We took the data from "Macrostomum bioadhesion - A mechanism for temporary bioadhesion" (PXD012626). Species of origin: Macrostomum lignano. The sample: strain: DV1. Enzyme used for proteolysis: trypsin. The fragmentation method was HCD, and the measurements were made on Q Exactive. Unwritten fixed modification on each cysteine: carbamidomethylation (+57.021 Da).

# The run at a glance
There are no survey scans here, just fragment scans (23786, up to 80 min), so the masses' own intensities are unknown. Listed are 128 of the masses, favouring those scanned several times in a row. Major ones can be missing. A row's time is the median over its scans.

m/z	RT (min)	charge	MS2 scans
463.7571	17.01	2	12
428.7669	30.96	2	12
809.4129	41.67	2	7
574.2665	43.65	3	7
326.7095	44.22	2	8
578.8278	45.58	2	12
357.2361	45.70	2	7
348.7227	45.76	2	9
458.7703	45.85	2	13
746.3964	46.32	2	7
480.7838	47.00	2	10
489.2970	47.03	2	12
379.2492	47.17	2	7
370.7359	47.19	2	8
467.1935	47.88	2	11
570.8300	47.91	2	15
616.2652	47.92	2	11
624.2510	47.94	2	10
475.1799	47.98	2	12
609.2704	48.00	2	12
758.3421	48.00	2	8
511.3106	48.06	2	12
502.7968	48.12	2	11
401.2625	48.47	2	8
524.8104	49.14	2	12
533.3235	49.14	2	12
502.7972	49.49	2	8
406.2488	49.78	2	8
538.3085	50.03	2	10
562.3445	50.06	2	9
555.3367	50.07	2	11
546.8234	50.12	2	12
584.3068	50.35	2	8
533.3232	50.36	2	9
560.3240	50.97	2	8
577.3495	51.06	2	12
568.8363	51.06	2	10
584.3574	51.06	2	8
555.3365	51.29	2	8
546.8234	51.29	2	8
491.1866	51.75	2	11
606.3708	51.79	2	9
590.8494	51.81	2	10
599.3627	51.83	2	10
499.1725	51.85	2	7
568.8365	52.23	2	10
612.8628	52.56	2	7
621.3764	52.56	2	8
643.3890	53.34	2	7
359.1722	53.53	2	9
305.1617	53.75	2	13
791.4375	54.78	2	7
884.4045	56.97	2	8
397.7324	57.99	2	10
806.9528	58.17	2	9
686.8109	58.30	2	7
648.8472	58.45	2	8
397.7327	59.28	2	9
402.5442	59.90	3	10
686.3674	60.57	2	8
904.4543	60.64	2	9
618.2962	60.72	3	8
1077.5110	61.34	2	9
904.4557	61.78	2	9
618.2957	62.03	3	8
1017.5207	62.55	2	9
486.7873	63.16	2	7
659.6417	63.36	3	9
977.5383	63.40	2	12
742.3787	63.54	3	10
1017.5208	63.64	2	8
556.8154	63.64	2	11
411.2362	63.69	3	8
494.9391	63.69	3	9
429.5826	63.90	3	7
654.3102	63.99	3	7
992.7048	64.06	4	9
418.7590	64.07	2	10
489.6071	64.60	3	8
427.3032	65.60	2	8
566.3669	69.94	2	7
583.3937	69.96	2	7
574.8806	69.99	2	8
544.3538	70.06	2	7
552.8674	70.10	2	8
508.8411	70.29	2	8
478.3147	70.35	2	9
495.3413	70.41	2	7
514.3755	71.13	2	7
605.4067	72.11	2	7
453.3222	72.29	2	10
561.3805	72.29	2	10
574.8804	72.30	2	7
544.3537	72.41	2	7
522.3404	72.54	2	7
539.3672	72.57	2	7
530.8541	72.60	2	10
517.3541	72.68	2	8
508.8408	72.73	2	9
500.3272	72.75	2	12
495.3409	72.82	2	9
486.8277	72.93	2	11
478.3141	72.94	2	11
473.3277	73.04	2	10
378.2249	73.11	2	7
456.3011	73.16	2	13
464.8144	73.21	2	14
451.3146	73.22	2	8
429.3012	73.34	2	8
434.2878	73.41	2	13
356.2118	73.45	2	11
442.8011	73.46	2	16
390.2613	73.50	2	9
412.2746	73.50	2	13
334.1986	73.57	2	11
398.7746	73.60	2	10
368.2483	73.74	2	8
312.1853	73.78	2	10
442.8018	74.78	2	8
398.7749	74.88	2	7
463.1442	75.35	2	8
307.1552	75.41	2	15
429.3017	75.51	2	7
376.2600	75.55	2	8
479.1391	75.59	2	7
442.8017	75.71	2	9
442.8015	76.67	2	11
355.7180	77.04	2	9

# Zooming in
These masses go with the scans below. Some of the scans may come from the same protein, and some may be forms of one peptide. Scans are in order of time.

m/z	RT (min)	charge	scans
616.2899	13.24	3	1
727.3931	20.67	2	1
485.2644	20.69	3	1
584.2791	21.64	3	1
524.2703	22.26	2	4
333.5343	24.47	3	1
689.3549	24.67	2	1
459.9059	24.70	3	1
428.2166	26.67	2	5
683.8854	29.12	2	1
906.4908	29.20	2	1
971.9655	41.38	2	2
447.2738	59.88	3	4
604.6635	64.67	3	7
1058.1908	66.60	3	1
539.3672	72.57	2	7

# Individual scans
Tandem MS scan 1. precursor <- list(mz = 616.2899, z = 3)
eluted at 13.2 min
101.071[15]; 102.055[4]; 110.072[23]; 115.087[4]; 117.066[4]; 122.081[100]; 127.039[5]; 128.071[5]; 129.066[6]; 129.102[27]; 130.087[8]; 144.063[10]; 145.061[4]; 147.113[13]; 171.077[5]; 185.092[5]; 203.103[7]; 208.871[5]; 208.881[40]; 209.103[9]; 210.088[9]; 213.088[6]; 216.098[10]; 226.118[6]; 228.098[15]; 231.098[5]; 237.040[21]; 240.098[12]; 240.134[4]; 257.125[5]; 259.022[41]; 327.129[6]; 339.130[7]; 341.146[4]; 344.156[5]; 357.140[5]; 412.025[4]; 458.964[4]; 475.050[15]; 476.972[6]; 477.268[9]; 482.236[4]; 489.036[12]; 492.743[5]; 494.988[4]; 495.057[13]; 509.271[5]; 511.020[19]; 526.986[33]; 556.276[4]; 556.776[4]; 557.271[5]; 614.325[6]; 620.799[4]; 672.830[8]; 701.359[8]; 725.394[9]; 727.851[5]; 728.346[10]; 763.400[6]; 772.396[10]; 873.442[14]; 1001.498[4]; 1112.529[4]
Candidate sequences:
* GSTEQSQQQTASHGSSVK | 0.99
From: HELP domain-containing protein (A0A1I8HE55)
Peak labels: y1+ (147.113); y5+ (477.268); y6+ (614.325); y7+ (701.359); y8+ (772.396); y9+ (873.442); y10+ (1001.498); y13++ (672.830); b2+ (145.061); y1-H2O+ (129.102); y1-NH3+ (130.087); y10-NH3++ (492.743); y11-NH3+ (1112.529); y11-H2O++ (556.276); y11-NH3++ (556.776); y12-NH3++ (620.799); y14-H2O++ (727.851); y14-NH3++ (728.346); b3-H2O+ (228.098); b4-H2O+ (357.140); a2+ (117.066); internal QSQ (344.156); imm. Q (101.071); imm. E (102.055); imm. H (110.072)

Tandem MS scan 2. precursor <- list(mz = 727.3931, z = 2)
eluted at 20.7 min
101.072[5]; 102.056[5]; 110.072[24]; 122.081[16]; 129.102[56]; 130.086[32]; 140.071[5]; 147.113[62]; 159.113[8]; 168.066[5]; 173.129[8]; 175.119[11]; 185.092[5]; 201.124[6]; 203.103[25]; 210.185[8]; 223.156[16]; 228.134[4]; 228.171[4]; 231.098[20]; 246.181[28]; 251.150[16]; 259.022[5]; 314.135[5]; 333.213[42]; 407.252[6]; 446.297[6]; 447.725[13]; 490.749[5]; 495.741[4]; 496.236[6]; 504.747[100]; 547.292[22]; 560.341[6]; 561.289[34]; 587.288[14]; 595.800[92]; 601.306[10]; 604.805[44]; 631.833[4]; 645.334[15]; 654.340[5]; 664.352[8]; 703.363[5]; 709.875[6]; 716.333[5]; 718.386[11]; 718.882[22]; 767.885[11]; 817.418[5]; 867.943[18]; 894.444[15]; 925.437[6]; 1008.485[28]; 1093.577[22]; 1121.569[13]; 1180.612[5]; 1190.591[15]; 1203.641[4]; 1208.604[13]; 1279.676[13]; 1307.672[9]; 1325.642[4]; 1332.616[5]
Candidate sequences:
* HIRQETENISVK | 0.99
From: a variant or close relative of VWFC domain-containing protein (BOX15_Mlig025292g3, A0A267DTH6)
Peak labels: y1+ (147.113); y2+ (246.181); y3+ (333.213); y4+ (446.297); y5+ (560.341); y10+ (1203.641); b2+ (251.150); b3+ (407.252); b5+ (664.352); b7+ (894.444); b7++ (447.725); b8+ (1008.485); b8++ (504.747); b9+ (1121.569); b9++ (561.289); b10+ (1208.604); b10++ (604.805); b11+ (1307.672); b11++ (654.340); y1-H2O+ (129.102); y1-NH3+ (130.086); y2-H2O+ (228.171); b8-H2O++ (495.741); b8-NH3++ (496.236); b10-H2O+ (1190.591); b10-H2O++ (595.800); b11-H2O++ (645.334); a2+ (223.156); a9+ (1093.577); a10+ (1180.612); a11+ (1279.676); precursor-H2O++ (718.386); precursor-NH3++ (718.882); internal IS-CO (173.129); internal IS (201.124); internal ET-CO (203.103); internal NI (228.134); internal ET (231.098); imm. Q (101.072); imm. E (102.056); imm. H (110.072)

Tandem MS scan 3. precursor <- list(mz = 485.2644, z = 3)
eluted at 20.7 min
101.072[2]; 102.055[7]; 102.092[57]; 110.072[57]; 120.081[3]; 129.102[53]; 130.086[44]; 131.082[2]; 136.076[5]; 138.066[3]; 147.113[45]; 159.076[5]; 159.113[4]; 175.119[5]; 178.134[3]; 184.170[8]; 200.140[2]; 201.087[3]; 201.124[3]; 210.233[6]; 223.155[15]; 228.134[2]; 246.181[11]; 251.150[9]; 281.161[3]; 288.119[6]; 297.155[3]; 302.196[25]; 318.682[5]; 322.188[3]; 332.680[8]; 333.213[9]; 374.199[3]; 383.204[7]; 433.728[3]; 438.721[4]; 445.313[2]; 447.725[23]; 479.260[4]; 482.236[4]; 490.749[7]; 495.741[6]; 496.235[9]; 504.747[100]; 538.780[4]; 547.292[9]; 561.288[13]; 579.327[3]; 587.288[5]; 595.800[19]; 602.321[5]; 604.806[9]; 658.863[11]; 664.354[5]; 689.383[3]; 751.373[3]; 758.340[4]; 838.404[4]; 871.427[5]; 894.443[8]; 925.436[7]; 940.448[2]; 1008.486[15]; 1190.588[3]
Same neutral mass as scan 2, in a different charge state and at about the same time. The peaks in common include scan 2's b7++, b8+, b8++, b9++, b10++, y1+, y2+ and y3+.
Candidate sequences:
* HIRQETENISVK | 0.99
From: a variant or close relative of VWFC domain-containing protein (BOX15_Mlig025292g3, A0A267DTH6)
Peak labels: y1+ (147.113); y2+ (246.181); y3+ (333.213); y6+ (689.383); y10++ (602.321); y11++ (658.863); b2+ (251.150); b5+ (664.354); b5++ (332.680); b6++ (383.204); b7+ (894.443); b7++ (447.725); b8+ (1008.486); b8++ (504.747); b9++ (561.288); b10++ (604.806); y1-H2O+ (129.102); y1-NH3+ (130.086); b6-H2O++ (374.199); b7-H2O++ (438.721); b8-H2O++ (495.741); b8-NH3++ (496.235); b10-H2O+ (1190.588); b10-H2O++ (595.800); a2+ (223.155); precursor-H2O+++ (479.260); internal NI-CO (200.140); internal IS (201.124); internal NI (228.134); imm. Q (101.072); imm. E (102.055); imm. H (110.072)

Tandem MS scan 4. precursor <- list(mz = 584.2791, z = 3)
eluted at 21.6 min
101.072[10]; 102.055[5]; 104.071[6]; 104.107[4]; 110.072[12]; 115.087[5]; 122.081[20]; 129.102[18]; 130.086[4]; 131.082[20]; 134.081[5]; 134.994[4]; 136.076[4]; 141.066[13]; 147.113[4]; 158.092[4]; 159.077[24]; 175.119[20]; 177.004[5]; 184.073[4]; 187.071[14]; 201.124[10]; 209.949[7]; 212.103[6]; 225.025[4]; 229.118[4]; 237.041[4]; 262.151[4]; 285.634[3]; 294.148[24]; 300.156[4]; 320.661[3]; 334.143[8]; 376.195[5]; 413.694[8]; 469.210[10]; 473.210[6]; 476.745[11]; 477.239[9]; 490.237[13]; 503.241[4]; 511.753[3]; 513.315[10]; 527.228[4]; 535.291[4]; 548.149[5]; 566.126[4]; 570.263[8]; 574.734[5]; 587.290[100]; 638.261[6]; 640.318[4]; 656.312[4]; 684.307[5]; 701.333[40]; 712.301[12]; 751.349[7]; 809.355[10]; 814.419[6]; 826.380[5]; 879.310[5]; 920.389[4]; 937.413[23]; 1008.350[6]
Candidate sequences:
* ADLSNHGNQLNPNNSR | 0.99
From: Uncharacterized protein (BOX15_Mlig021307g2, A0A267DFV7)
Peak labels: y1+ (175.119); y2+ (262.151); y3+ (376.195); y4+ (490.237); y5+ (587.290); y5++ (294.148); y6+ (701.333); y7+ (814.419); b2+ (187.071); b3+ (300.156); b8+ (809.355); b9+ (937.413); b9++ (469.210); y1-NH3+ (158.092); y4-NH3+ (473.210); y5-NH3+ (570.263); y5-NH3++ (285.634); y6-NH3+ (684.307); b9-NH3+ (920.389); a2+ (159.077); internal LS (201.124); internal NP (212.103); internal DL (229.118); imm. Q (101.072); imm. H (110.072)

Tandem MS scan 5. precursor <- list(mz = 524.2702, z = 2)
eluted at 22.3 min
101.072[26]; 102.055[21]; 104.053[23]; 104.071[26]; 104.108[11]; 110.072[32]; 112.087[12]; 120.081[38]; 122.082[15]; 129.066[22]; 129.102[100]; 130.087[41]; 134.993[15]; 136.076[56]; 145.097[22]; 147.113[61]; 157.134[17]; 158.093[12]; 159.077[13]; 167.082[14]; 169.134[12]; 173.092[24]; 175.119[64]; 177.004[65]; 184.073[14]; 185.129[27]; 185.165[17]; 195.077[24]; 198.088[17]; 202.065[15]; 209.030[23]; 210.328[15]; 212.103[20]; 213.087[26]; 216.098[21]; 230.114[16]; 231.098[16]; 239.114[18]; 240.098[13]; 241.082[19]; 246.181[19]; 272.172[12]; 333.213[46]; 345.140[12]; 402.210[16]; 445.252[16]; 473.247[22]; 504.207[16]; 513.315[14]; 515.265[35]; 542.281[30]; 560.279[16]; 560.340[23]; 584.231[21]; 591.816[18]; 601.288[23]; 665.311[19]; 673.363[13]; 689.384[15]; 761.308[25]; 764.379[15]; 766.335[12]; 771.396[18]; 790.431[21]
Compared with scan 3, the neutral mass is about 406.25 Da lighter. Shared peaks include that scan's y1+, y2+, y3+ and y6+.
Candidate sequences:
* QETENISVK | 0.99
From: a variant or close relative of VWFC domain-containing protein (BOX15_Mlig025292g3, A0A267DTH6)
Peak labels: y1+ (147.113); y2+ (246.181); y3+ (333.213); y5+ (560.340); y6+ (689.384); y7+ (790.431); y1-H2O+ (129.102); y1-NH3+ (130.087); b2-H2O+ (240.098); b2-NH3+ (241.082); b5-H2O+ (584.231); a1+ (101.072); a2+ (230.114); precursor-H2O++ (515.265); internal TEN (345.140); imm. E (102.055)

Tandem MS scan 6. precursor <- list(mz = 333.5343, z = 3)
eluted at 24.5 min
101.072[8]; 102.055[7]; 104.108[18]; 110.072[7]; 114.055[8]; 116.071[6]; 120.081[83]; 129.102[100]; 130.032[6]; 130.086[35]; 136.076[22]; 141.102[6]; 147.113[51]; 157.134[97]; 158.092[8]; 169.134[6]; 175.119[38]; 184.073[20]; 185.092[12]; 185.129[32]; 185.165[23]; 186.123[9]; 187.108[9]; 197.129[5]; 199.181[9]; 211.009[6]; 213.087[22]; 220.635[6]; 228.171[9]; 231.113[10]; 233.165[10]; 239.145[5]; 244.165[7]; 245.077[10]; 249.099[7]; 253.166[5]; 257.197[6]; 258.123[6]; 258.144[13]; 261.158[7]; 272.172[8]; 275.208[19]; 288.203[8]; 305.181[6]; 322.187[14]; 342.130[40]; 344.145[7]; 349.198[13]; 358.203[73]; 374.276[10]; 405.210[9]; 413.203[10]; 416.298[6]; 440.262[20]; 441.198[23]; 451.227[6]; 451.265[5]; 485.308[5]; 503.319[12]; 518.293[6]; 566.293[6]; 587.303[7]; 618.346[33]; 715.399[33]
Candidate sequences:
* ALVPDEVKK | 0.99
From: Uncharacterized protein (BOX15_Mlig015358g1, A0A267EGZ7)
Peak labels: y1+ (147.113); y2+ (275.208); y3+ (374.276); y4+ (503.319); y5+ (618.346); y6+ (715.399); y6++ (358.203); b2+ (185.129); y1-H2O+ (129.102); y1-NH3+ (130.086); y2-H2O+ (257.197); y4-H2O+ (485.308); y6-H2O++ (349.198); a2+ (157.134); internal PDE (342.130); internal DEV (344.145); internal VPDE (441.198); imm. E (102.055)

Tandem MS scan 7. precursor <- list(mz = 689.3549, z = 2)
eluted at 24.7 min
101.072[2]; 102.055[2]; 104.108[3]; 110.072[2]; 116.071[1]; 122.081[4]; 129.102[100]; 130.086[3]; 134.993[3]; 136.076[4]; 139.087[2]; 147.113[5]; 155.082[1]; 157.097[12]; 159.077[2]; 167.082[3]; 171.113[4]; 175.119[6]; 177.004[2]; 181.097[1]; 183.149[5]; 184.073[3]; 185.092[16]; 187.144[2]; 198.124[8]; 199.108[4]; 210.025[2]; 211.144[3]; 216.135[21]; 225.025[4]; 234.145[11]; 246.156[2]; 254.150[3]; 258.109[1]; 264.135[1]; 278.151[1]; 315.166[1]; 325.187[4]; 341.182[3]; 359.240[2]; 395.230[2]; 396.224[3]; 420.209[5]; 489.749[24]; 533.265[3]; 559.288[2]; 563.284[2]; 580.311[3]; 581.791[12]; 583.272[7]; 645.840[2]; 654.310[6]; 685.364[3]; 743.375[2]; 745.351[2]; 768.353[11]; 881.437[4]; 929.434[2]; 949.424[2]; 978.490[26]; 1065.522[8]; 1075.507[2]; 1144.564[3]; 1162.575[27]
Candidate sequences:
* SKPSPLNAYGESK | 0.99
From: Methionine adenosyltransferase 2 subunit beta (A0A1I8FXB9)
Peak labels: y1+ (147.113); y2+ (234.145); y4+ (420.209); y5+ (583.272); y6+ (654.310); y7+ (768.353); y8+ (881.437); y9+ (978.490); y9++ (489.749); y10+ (1065.522); y10++ (533.265); y11+ (1162.575); y11++ (581.791); y12++ (645.840); b2+ (216.135); b11+ (1144.564); y1-H2O+ (129.102); y1-NH3+ (130.086); b2-H2O+ (198.124); b2-NH3+ (199.108); internal PS-CO (157.097); internal PS-H2O (167.082); internal PL-CO (183.149); internal PS (185.092); internal PL (211.144); internal PLN (325.187); internal PSPL (395.230); internal PLNA (396.224); internal PLNAY (559.288); internal PSPLNA (580.311); imm. E (102.055); imm. Y (136.076)

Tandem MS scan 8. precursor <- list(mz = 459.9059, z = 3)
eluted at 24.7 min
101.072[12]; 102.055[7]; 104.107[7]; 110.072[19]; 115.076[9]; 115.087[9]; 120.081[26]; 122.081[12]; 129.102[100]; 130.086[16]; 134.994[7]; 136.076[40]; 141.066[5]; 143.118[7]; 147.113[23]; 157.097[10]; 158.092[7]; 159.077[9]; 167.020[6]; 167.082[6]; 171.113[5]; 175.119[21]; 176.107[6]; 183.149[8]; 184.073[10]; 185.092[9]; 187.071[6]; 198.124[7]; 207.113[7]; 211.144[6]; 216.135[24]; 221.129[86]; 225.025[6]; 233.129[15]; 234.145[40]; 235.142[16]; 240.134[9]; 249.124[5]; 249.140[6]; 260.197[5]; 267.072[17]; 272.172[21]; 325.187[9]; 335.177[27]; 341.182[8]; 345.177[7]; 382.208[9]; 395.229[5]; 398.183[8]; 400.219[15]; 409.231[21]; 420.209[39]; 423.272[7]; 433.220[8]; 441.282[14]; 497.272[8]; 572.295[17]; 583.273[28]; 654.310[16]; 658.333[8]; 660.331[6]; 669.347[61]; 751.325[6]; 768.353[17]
The same neutral mass as scan 7, in a different charge state and at about the same time. Recurring here: that scan's b2+, y1+, y2+, y4+, y5+, y6+ and y7+.
Candidate sequences:
* SKPSPLNAYGESK | 0.99
From: Methionine adenosyltransferase 2 subunit beta (A0A1I8FXB9)
Peak labels: y1+ (147.113); y2+ (234.145); y4+ (420.209); y5+ (583.273); y6+ (654.310); y7+ (768.353); b2+ (216.135); b3++ (157.097); b4+ (400.219); b5+ (497.272); b5++ (249.140); y1-H2O+ (129.102); y1-NH3+ (130.086); y3-H2O+ (345.177); y7-NH3+ (751.325); b2-H2O+ (198.124); b4-H2O+ (382.208); b5-H2O++ (240.134); internal PLN (325.187); internal PSPL (395.229); imm. E (102.055); imm. Y (136.076)

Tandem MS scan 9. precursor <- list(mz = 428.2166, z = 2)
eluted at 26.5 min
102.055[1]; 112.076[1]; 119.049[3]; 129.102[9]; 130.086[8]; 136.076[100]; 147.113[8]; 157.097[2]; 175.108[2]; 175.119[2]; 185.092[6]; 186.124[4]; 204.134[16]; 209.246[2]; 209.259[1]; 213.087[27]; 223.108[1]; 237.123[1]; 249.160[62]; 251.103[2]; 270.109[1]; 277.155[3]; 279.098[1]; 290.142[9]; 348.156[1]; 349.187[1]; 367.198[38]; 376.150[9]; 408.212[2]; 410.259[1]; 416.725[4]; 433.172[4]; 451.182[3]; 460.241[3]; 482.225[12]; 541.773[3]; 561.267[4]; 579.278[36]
Candidate sequences:
* YIPDYGK | 0.99
From: Uncharacterized protein (BOX15_Mlig020479g1, A0A267ETW0)
Peak labels: y1+ (147.113); y2+ (204.134); y3+ (367.198); y4+ (482.225); y5+ (579.278); y5++ (290.142); b2+ (277.155); y1-H2O+ (129.102); y1-NH3+ (130.086); y2-H2O+ (186.124); y3-H2O+ (349.187); y5-H2O+ (561.267); a2+ (249.160); internal PD-CO (185.092); internal PD (213.087); internal DY-CO (251.103); internal DY (279.098); internal PDY (376.150); internal PDYG (433.172); imm. Y (136.076)

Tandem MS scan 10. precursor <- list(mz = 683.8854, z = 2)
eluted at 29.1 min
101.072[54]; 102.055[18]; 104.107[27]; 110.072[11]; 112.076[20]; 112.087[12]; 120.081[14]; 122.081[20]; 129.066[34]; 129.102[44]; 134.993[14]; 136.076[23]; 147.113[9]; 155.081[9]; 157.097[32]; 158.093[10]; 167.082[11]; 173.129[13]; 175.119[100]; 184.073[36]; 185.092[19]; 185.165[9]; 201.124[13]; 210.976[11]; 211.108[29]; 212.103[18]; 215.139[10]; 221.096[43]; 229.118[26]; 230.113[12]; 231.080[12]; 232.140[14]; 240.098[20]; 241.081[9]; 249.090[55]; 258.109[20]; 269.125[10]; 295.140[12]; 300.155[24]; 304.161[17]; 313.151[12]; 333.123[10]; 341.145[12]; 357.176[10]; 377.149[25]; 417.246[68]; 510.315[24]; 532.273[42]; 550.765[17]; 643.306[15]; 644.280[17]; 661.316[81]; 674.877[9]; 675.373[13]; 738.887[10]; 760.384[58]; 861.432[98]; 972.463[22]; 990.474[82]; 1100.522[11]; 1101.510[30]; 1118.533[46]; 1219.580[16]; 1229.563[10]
Candidate sequences:
* (ac)-SVAGQANGIPVRR | 0.45
From: Eukaryotic translation initiation factor 4E-binding protein 1 (BOX15_Mlig011242g1, A0A267E5A6), if the peptide is right
Peak labels: y1+ (175.119); b2+ (229.118); b3+ (300.155); b4+ (357.176); y1-NH3+ (158.093); y4-NH3+ (510.315); b2-H2O+ (211.108); a1+ (102.055); a2+ (201.124); precursor-H2O++ (674.877); precursor-NH3++ (675.373); imm. Q (101.072); imm. R-NH3 (112.087)
Looks chimeric with: M(ox)TQETVEDLER (2+), giving b2+ (249.090); y2+ (304.161); b3+ (377.149); y3+ (417.246); y4+ (532.273); y5+ (661.316); y6+ (760.384); y7+ (861.432); y8+ (990.474); y9+ (1118.533); y10+ (1219.580)

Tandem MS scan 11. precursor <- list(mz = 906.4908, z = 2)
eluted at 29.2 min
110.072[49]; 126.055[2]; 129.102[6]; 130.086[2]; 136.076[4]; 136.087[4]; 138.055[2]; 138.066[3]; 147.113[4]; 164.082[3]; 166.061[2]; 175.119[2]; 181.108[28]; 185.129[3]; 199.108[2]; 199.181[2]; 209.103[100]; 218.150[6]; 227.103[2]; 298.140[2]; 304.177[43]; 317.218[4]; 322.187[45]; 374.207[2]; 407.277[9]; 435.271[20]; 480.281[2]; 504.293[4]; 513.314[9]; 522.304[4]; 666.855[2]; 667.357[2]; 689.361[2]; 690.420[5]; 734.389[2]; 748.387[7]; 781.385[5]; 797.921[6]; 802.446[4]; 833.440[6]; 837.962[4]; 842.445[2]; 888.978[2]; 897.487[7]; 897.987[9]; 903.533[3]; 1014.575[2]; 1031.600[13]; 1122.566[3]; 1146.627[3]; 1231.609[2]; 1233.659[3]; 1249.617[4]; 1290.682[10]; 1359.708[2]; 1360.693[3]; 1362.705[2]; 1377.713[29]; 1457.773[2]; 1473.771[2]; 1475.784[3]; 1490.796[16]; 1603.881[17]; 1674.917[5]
Candidate sequences:
* HALISGSDQGRPLYVAK | 0.99
From: Uncharacterized protein (BOX15_Mlig020479g1, A0A267ETW0)
Peak labels: y1+ (147.113); y2+ (218.150); y3+ (317.218); y4+ (480.281); y6+ (690.420); y9+ (1031.600); y10+ (1146.627); y11+ (1233.659); y12+ (1290.682); y13+ (1377.713); y13++ (689.361); y14+ (1490.796); y15+ (1603.881); y15++ (802.446); y16+ (1674.917); y16++ (837.962); b2+ (209.103); b3+ (322.187); b4+ (435.271); b5+ (522.304); b8+ (781.385); b11+ (1122.566); b13++ (666.855); b14++ (748.387); b15++ (797.921); b16++ (833.440); y1-H2O+ (129.102); y1-NH3+ (130.086); y9-NH3+ (1014.575); y13-H2O+ (1359.708); y13-NH3+ (1360.693); y14-NH3+ (1473.771); b3-H2O+ (304.177); b5-H2O+ (504.293); a2+ (181.108); a4+ (407.277); precursor-H2O++ (897.487); precursor-NH3++ (897.987); internal AL (185.129); internal PLY (374.207); imm. H (110.072); imm. Y (136.076); b13++ isotope (667.357)

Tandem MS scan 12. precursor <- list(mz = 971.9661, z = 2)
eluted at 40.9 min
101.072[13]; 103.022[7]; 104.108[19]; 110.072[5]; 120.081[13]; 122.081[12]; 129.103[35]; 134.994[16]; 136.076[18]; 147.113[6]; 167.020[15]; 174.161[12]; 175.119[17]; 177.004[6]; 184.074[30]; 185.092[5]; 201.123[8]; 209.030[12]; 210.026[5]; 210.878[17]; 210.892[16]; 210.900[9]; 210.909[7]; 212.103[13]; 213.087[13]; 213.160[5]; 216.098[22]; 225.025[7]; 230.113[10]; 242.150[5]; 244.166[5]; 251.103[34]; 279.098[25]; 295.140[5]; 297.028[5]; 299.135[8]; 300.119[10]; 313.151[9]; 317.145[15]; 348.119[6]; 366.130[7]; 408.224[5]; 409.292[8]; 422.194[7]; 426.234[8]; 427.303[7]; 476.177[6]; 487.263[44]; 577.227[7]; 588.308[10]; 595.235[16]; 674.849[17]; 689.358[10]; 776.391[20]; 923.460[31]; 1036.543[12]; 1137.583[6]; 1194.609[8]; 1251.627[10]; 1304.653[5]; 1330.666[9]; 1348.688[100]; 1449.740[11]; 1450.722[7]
Candidate sequences:
* DYSQTPGGTIFSTTPGGTR | 0.99
From: Eukaryotic translation initiation factor 4E-binding protein 1 (BOX15_Mlig011242g1, A0A267E5A6)
Peak labels: y1+ (175.119); y5+ (487.263); y6+ (588.308); y7+ (689.358); y8+ (776.391); y9+ (923.460); y10+ (1036.543); y11+ (1137.583); y12+ (1194.609); y13+ (1251.627); y14+ (1348.688); y14++ (674.849); y15+ (1449.740); b2+ (279.098); b3+ (366.130); b5+ (595.235); y14-H2O+ (1330.666); b3-H2O+ (348.119); b4-H2O+ (476.177); b5-H2O+ (577.227); a2+ (251.103); internal PGG (212.103); internal SQ (216.098); internal QT (230.113); internal SQT-H2O (299.135); internal TPGG (313.151); internal SQT (317.145); internal PGGTI (426.234); imm. Q (101.072); imm. F (120.081); imm. Y (136.076)

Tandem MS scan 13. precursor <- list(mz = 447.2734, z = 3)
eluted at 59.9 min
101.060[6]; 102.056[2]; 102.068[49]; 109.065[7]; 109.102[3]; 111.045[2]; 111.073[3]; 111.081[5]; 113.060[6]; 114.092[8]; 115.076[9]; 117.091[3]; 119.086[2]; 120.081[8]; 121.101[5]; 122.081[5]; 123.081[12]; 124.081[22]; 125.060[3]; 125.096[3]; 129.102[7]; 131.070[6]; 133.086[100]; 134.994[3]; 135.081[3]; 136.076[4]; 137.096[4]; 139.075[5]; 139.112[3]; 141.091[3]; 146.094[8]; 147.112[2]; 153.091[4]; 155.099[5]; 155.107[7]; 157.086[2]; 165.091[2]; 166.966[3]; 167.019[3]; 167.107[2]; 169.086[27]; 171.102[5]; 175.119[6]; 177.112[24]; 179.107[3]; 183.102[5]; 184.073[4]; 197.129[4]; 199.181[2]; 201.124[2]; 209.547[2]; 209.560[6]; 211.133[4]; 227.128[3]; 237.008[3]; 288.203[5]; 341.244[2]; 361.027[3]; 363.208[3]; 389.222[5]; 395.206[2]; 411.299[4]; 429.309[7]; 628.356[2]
Candidate sequences: not identified

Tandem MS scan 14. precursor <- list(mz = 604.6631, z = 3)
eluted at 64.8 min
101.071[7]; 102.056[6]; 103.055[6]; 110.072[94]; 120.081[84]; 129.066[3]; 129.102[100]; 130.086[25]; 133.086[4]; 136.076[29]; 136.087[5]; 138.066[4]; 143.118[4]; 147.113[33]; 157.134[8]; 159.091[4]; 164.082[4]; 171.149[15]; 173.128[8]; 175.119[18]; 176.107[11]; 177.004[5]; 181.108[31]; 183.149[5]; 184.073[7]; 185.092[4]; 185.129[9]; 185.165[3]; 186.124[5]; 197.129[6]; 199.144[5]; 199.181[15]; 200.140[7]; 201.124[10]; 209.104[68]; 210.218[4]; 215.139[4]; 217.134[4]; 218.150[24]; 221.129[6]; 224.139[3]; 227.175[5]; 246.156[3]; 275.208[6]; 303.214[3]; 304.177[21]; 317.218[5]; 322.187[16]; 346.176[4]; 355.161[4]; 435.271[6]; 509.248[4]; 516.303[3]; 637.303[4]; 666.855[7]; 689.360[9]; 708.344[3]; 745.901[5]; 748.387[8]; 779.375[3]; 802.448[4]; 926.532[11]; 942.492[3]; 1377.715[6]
Same neutral mass as scan 11, in a different charge state, but 36 min later. Shared peaks include that scan's b13++, b14++, y1+, y2+, y3+, y13+, y13++ and y15++.
Candidate sequences:
* HALISGSDQGRPLYVAK | 0.99
From: Uncharacterized protein (BOX15_Mlig020479g1, A0A267ETW0)
Peak labels: y1+ (147.113); y2+ (218.150); y3+ (317.218); y9++ (516.303); y13+ (1377.715); y13++ (689.360); y14++ (745.901); y15++ (802.448); b2+ (209.104); b3+ (322.187); b4+ (435.271); b13++ (666.855); b14++ (748.387); y1-H2O+ (129.102); y1-NH3+ (130.086); y2-H2O+ (200.140); y2-NH3+ (201.124); b3-H2O+ (304.177); a2+ (181.108); internal AL-CO (157.134); internal AL (185.129); internal LI-CO (199.181); internal LI (227.175); imm. Q (101.071); imm. H (110.072); imm. Y (136.076)

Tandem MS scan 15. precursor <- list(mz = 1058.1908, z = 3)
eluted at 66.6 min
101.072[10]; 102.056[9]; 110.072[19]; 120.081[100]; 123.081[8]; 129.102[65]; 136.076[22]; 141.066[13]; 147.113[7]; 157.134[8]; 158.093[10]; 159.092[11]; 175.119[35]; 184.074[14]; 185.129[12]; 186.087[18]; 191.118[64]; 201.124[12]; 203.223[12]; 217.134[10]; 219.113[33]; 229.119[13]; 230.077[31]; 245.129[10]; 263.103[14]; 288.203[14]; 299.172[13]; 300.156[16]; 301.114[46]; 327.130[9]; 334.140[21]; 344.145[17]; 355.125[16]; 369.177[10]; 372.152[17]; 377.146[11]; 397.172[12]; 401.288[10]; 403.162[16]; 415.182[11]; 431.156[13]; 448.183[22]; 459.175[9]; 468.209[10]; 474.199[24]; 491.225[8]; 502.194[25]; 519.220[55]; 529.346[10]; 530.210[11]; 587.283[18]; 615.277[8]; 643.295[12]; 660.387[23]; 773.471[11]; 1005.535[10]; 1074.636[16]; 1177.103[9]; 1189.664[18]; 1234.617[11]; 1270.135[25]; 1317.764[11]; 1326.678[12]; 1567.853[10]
Candidate sequences: unassigned

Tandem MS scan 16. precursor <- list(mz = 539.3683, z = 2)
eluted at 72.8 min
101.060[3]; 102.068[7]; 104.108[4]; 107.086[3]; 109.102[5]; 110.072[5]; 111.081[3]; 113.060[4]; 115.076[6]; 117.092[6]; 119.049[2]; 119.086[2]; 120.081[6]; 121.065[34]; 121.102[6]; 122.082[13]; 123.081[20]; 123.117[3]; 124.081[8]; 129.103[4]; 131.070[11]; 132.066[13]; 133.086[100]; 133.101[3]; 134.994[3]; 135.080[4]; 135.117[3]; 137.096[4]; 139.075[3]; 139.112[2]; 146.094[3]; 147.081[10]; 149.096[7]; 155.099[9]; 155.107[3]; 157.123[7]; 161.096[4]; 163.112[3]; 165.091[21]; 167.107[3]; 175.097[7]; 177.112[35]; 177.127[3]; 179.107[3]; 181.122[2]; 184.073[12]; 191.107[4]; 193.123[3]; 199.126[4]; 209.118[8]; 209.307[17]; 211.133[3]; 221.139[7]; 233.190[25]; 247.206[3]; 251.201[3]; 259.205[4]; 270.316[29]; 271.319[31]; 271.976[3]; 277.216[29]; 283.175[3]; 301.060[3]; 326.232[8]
Candidate sequences: no peptide assigned

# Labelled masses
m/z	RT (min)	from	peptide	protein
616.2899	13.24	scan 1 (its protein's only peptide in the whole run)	GSTEQSQQQTASHGSSVK	HELP domain-containing protein (A0A1I8HE55) (rests on one peptide)
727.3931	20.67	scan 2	HIRQETENISVK	a variant or close relative of VWFC domain-containing protein (A0A267DTH6)
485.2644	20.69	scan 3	HIRQETENISVK	a variant or close relative of VWFC domain-containing protein (A0A267DTH6)
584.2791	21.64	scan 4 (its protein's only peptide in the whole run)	ADLSNHGNQLNPNNSR	Uncharacterized protein (A0A267DFV7) (rests on one peptide)
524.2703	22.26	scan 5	QETENISVK	a variant or close relative of VWFC domain-containing protein (A0A267DTH6)
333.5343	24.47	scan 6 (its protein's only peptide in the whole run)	ALVPDEVKK	Uncharacterized protein (A0A267EGZ7) (rests on one peptide)
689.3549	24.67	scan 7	SKPSPLNAYGESK	Methionine adenosyltransferase 2 subunit beta (A0A1I8FXB9)
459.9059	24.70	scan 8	SKPSPLNAYGESK	Methionine adenosyltransferase 2 subunit beta (A0A1I8FXB9)
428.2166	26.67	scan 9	YIPDYGK	Uncharacterized protein (A0A267ETW0)
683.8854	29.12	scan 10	(ac)-SVAGQANGIPVRR (only a guess)	Eukaryotic translation initiation factor 4E-binding protein 1 (A0A267E5A6), if the peptide is right
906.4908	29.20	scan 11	HALISGSDQGRPLYVAK	Uncharacterized protein (A0A267ETW0)
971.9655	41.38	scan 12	DYSQTPGGTIFSTTPGGTR	Eukaryotic translation initiation factor 4E-binding protein 1 (A0A267E5A6)
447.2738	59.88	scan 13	likely an ethoxylated polymer, one of a series 44.026 Da apart in neutral mass	-
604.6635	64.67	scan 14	HALISGSDQGRPLYVAK	Uncharacterized protein (A0A267ETW0)
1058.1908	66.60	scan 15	unknown	-
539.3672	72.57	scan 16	likely an ethoxylated polymer, one of a series 44.026 Da apart in neutral mass	-

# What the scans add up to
- Scans 2, 3 and 5: 2 peptides of VWFC domain-containing protein (BOX15_Mlig025292g3, A0A267DTH6) or of its close relatives.
- Scans 9, 11 and 14: 2 peptides of Uncharacterized protein (BOX15_Mlig020479g1, A0A267ETW0). These scans cover residues 104-120 and 132-138 of its 164 residues.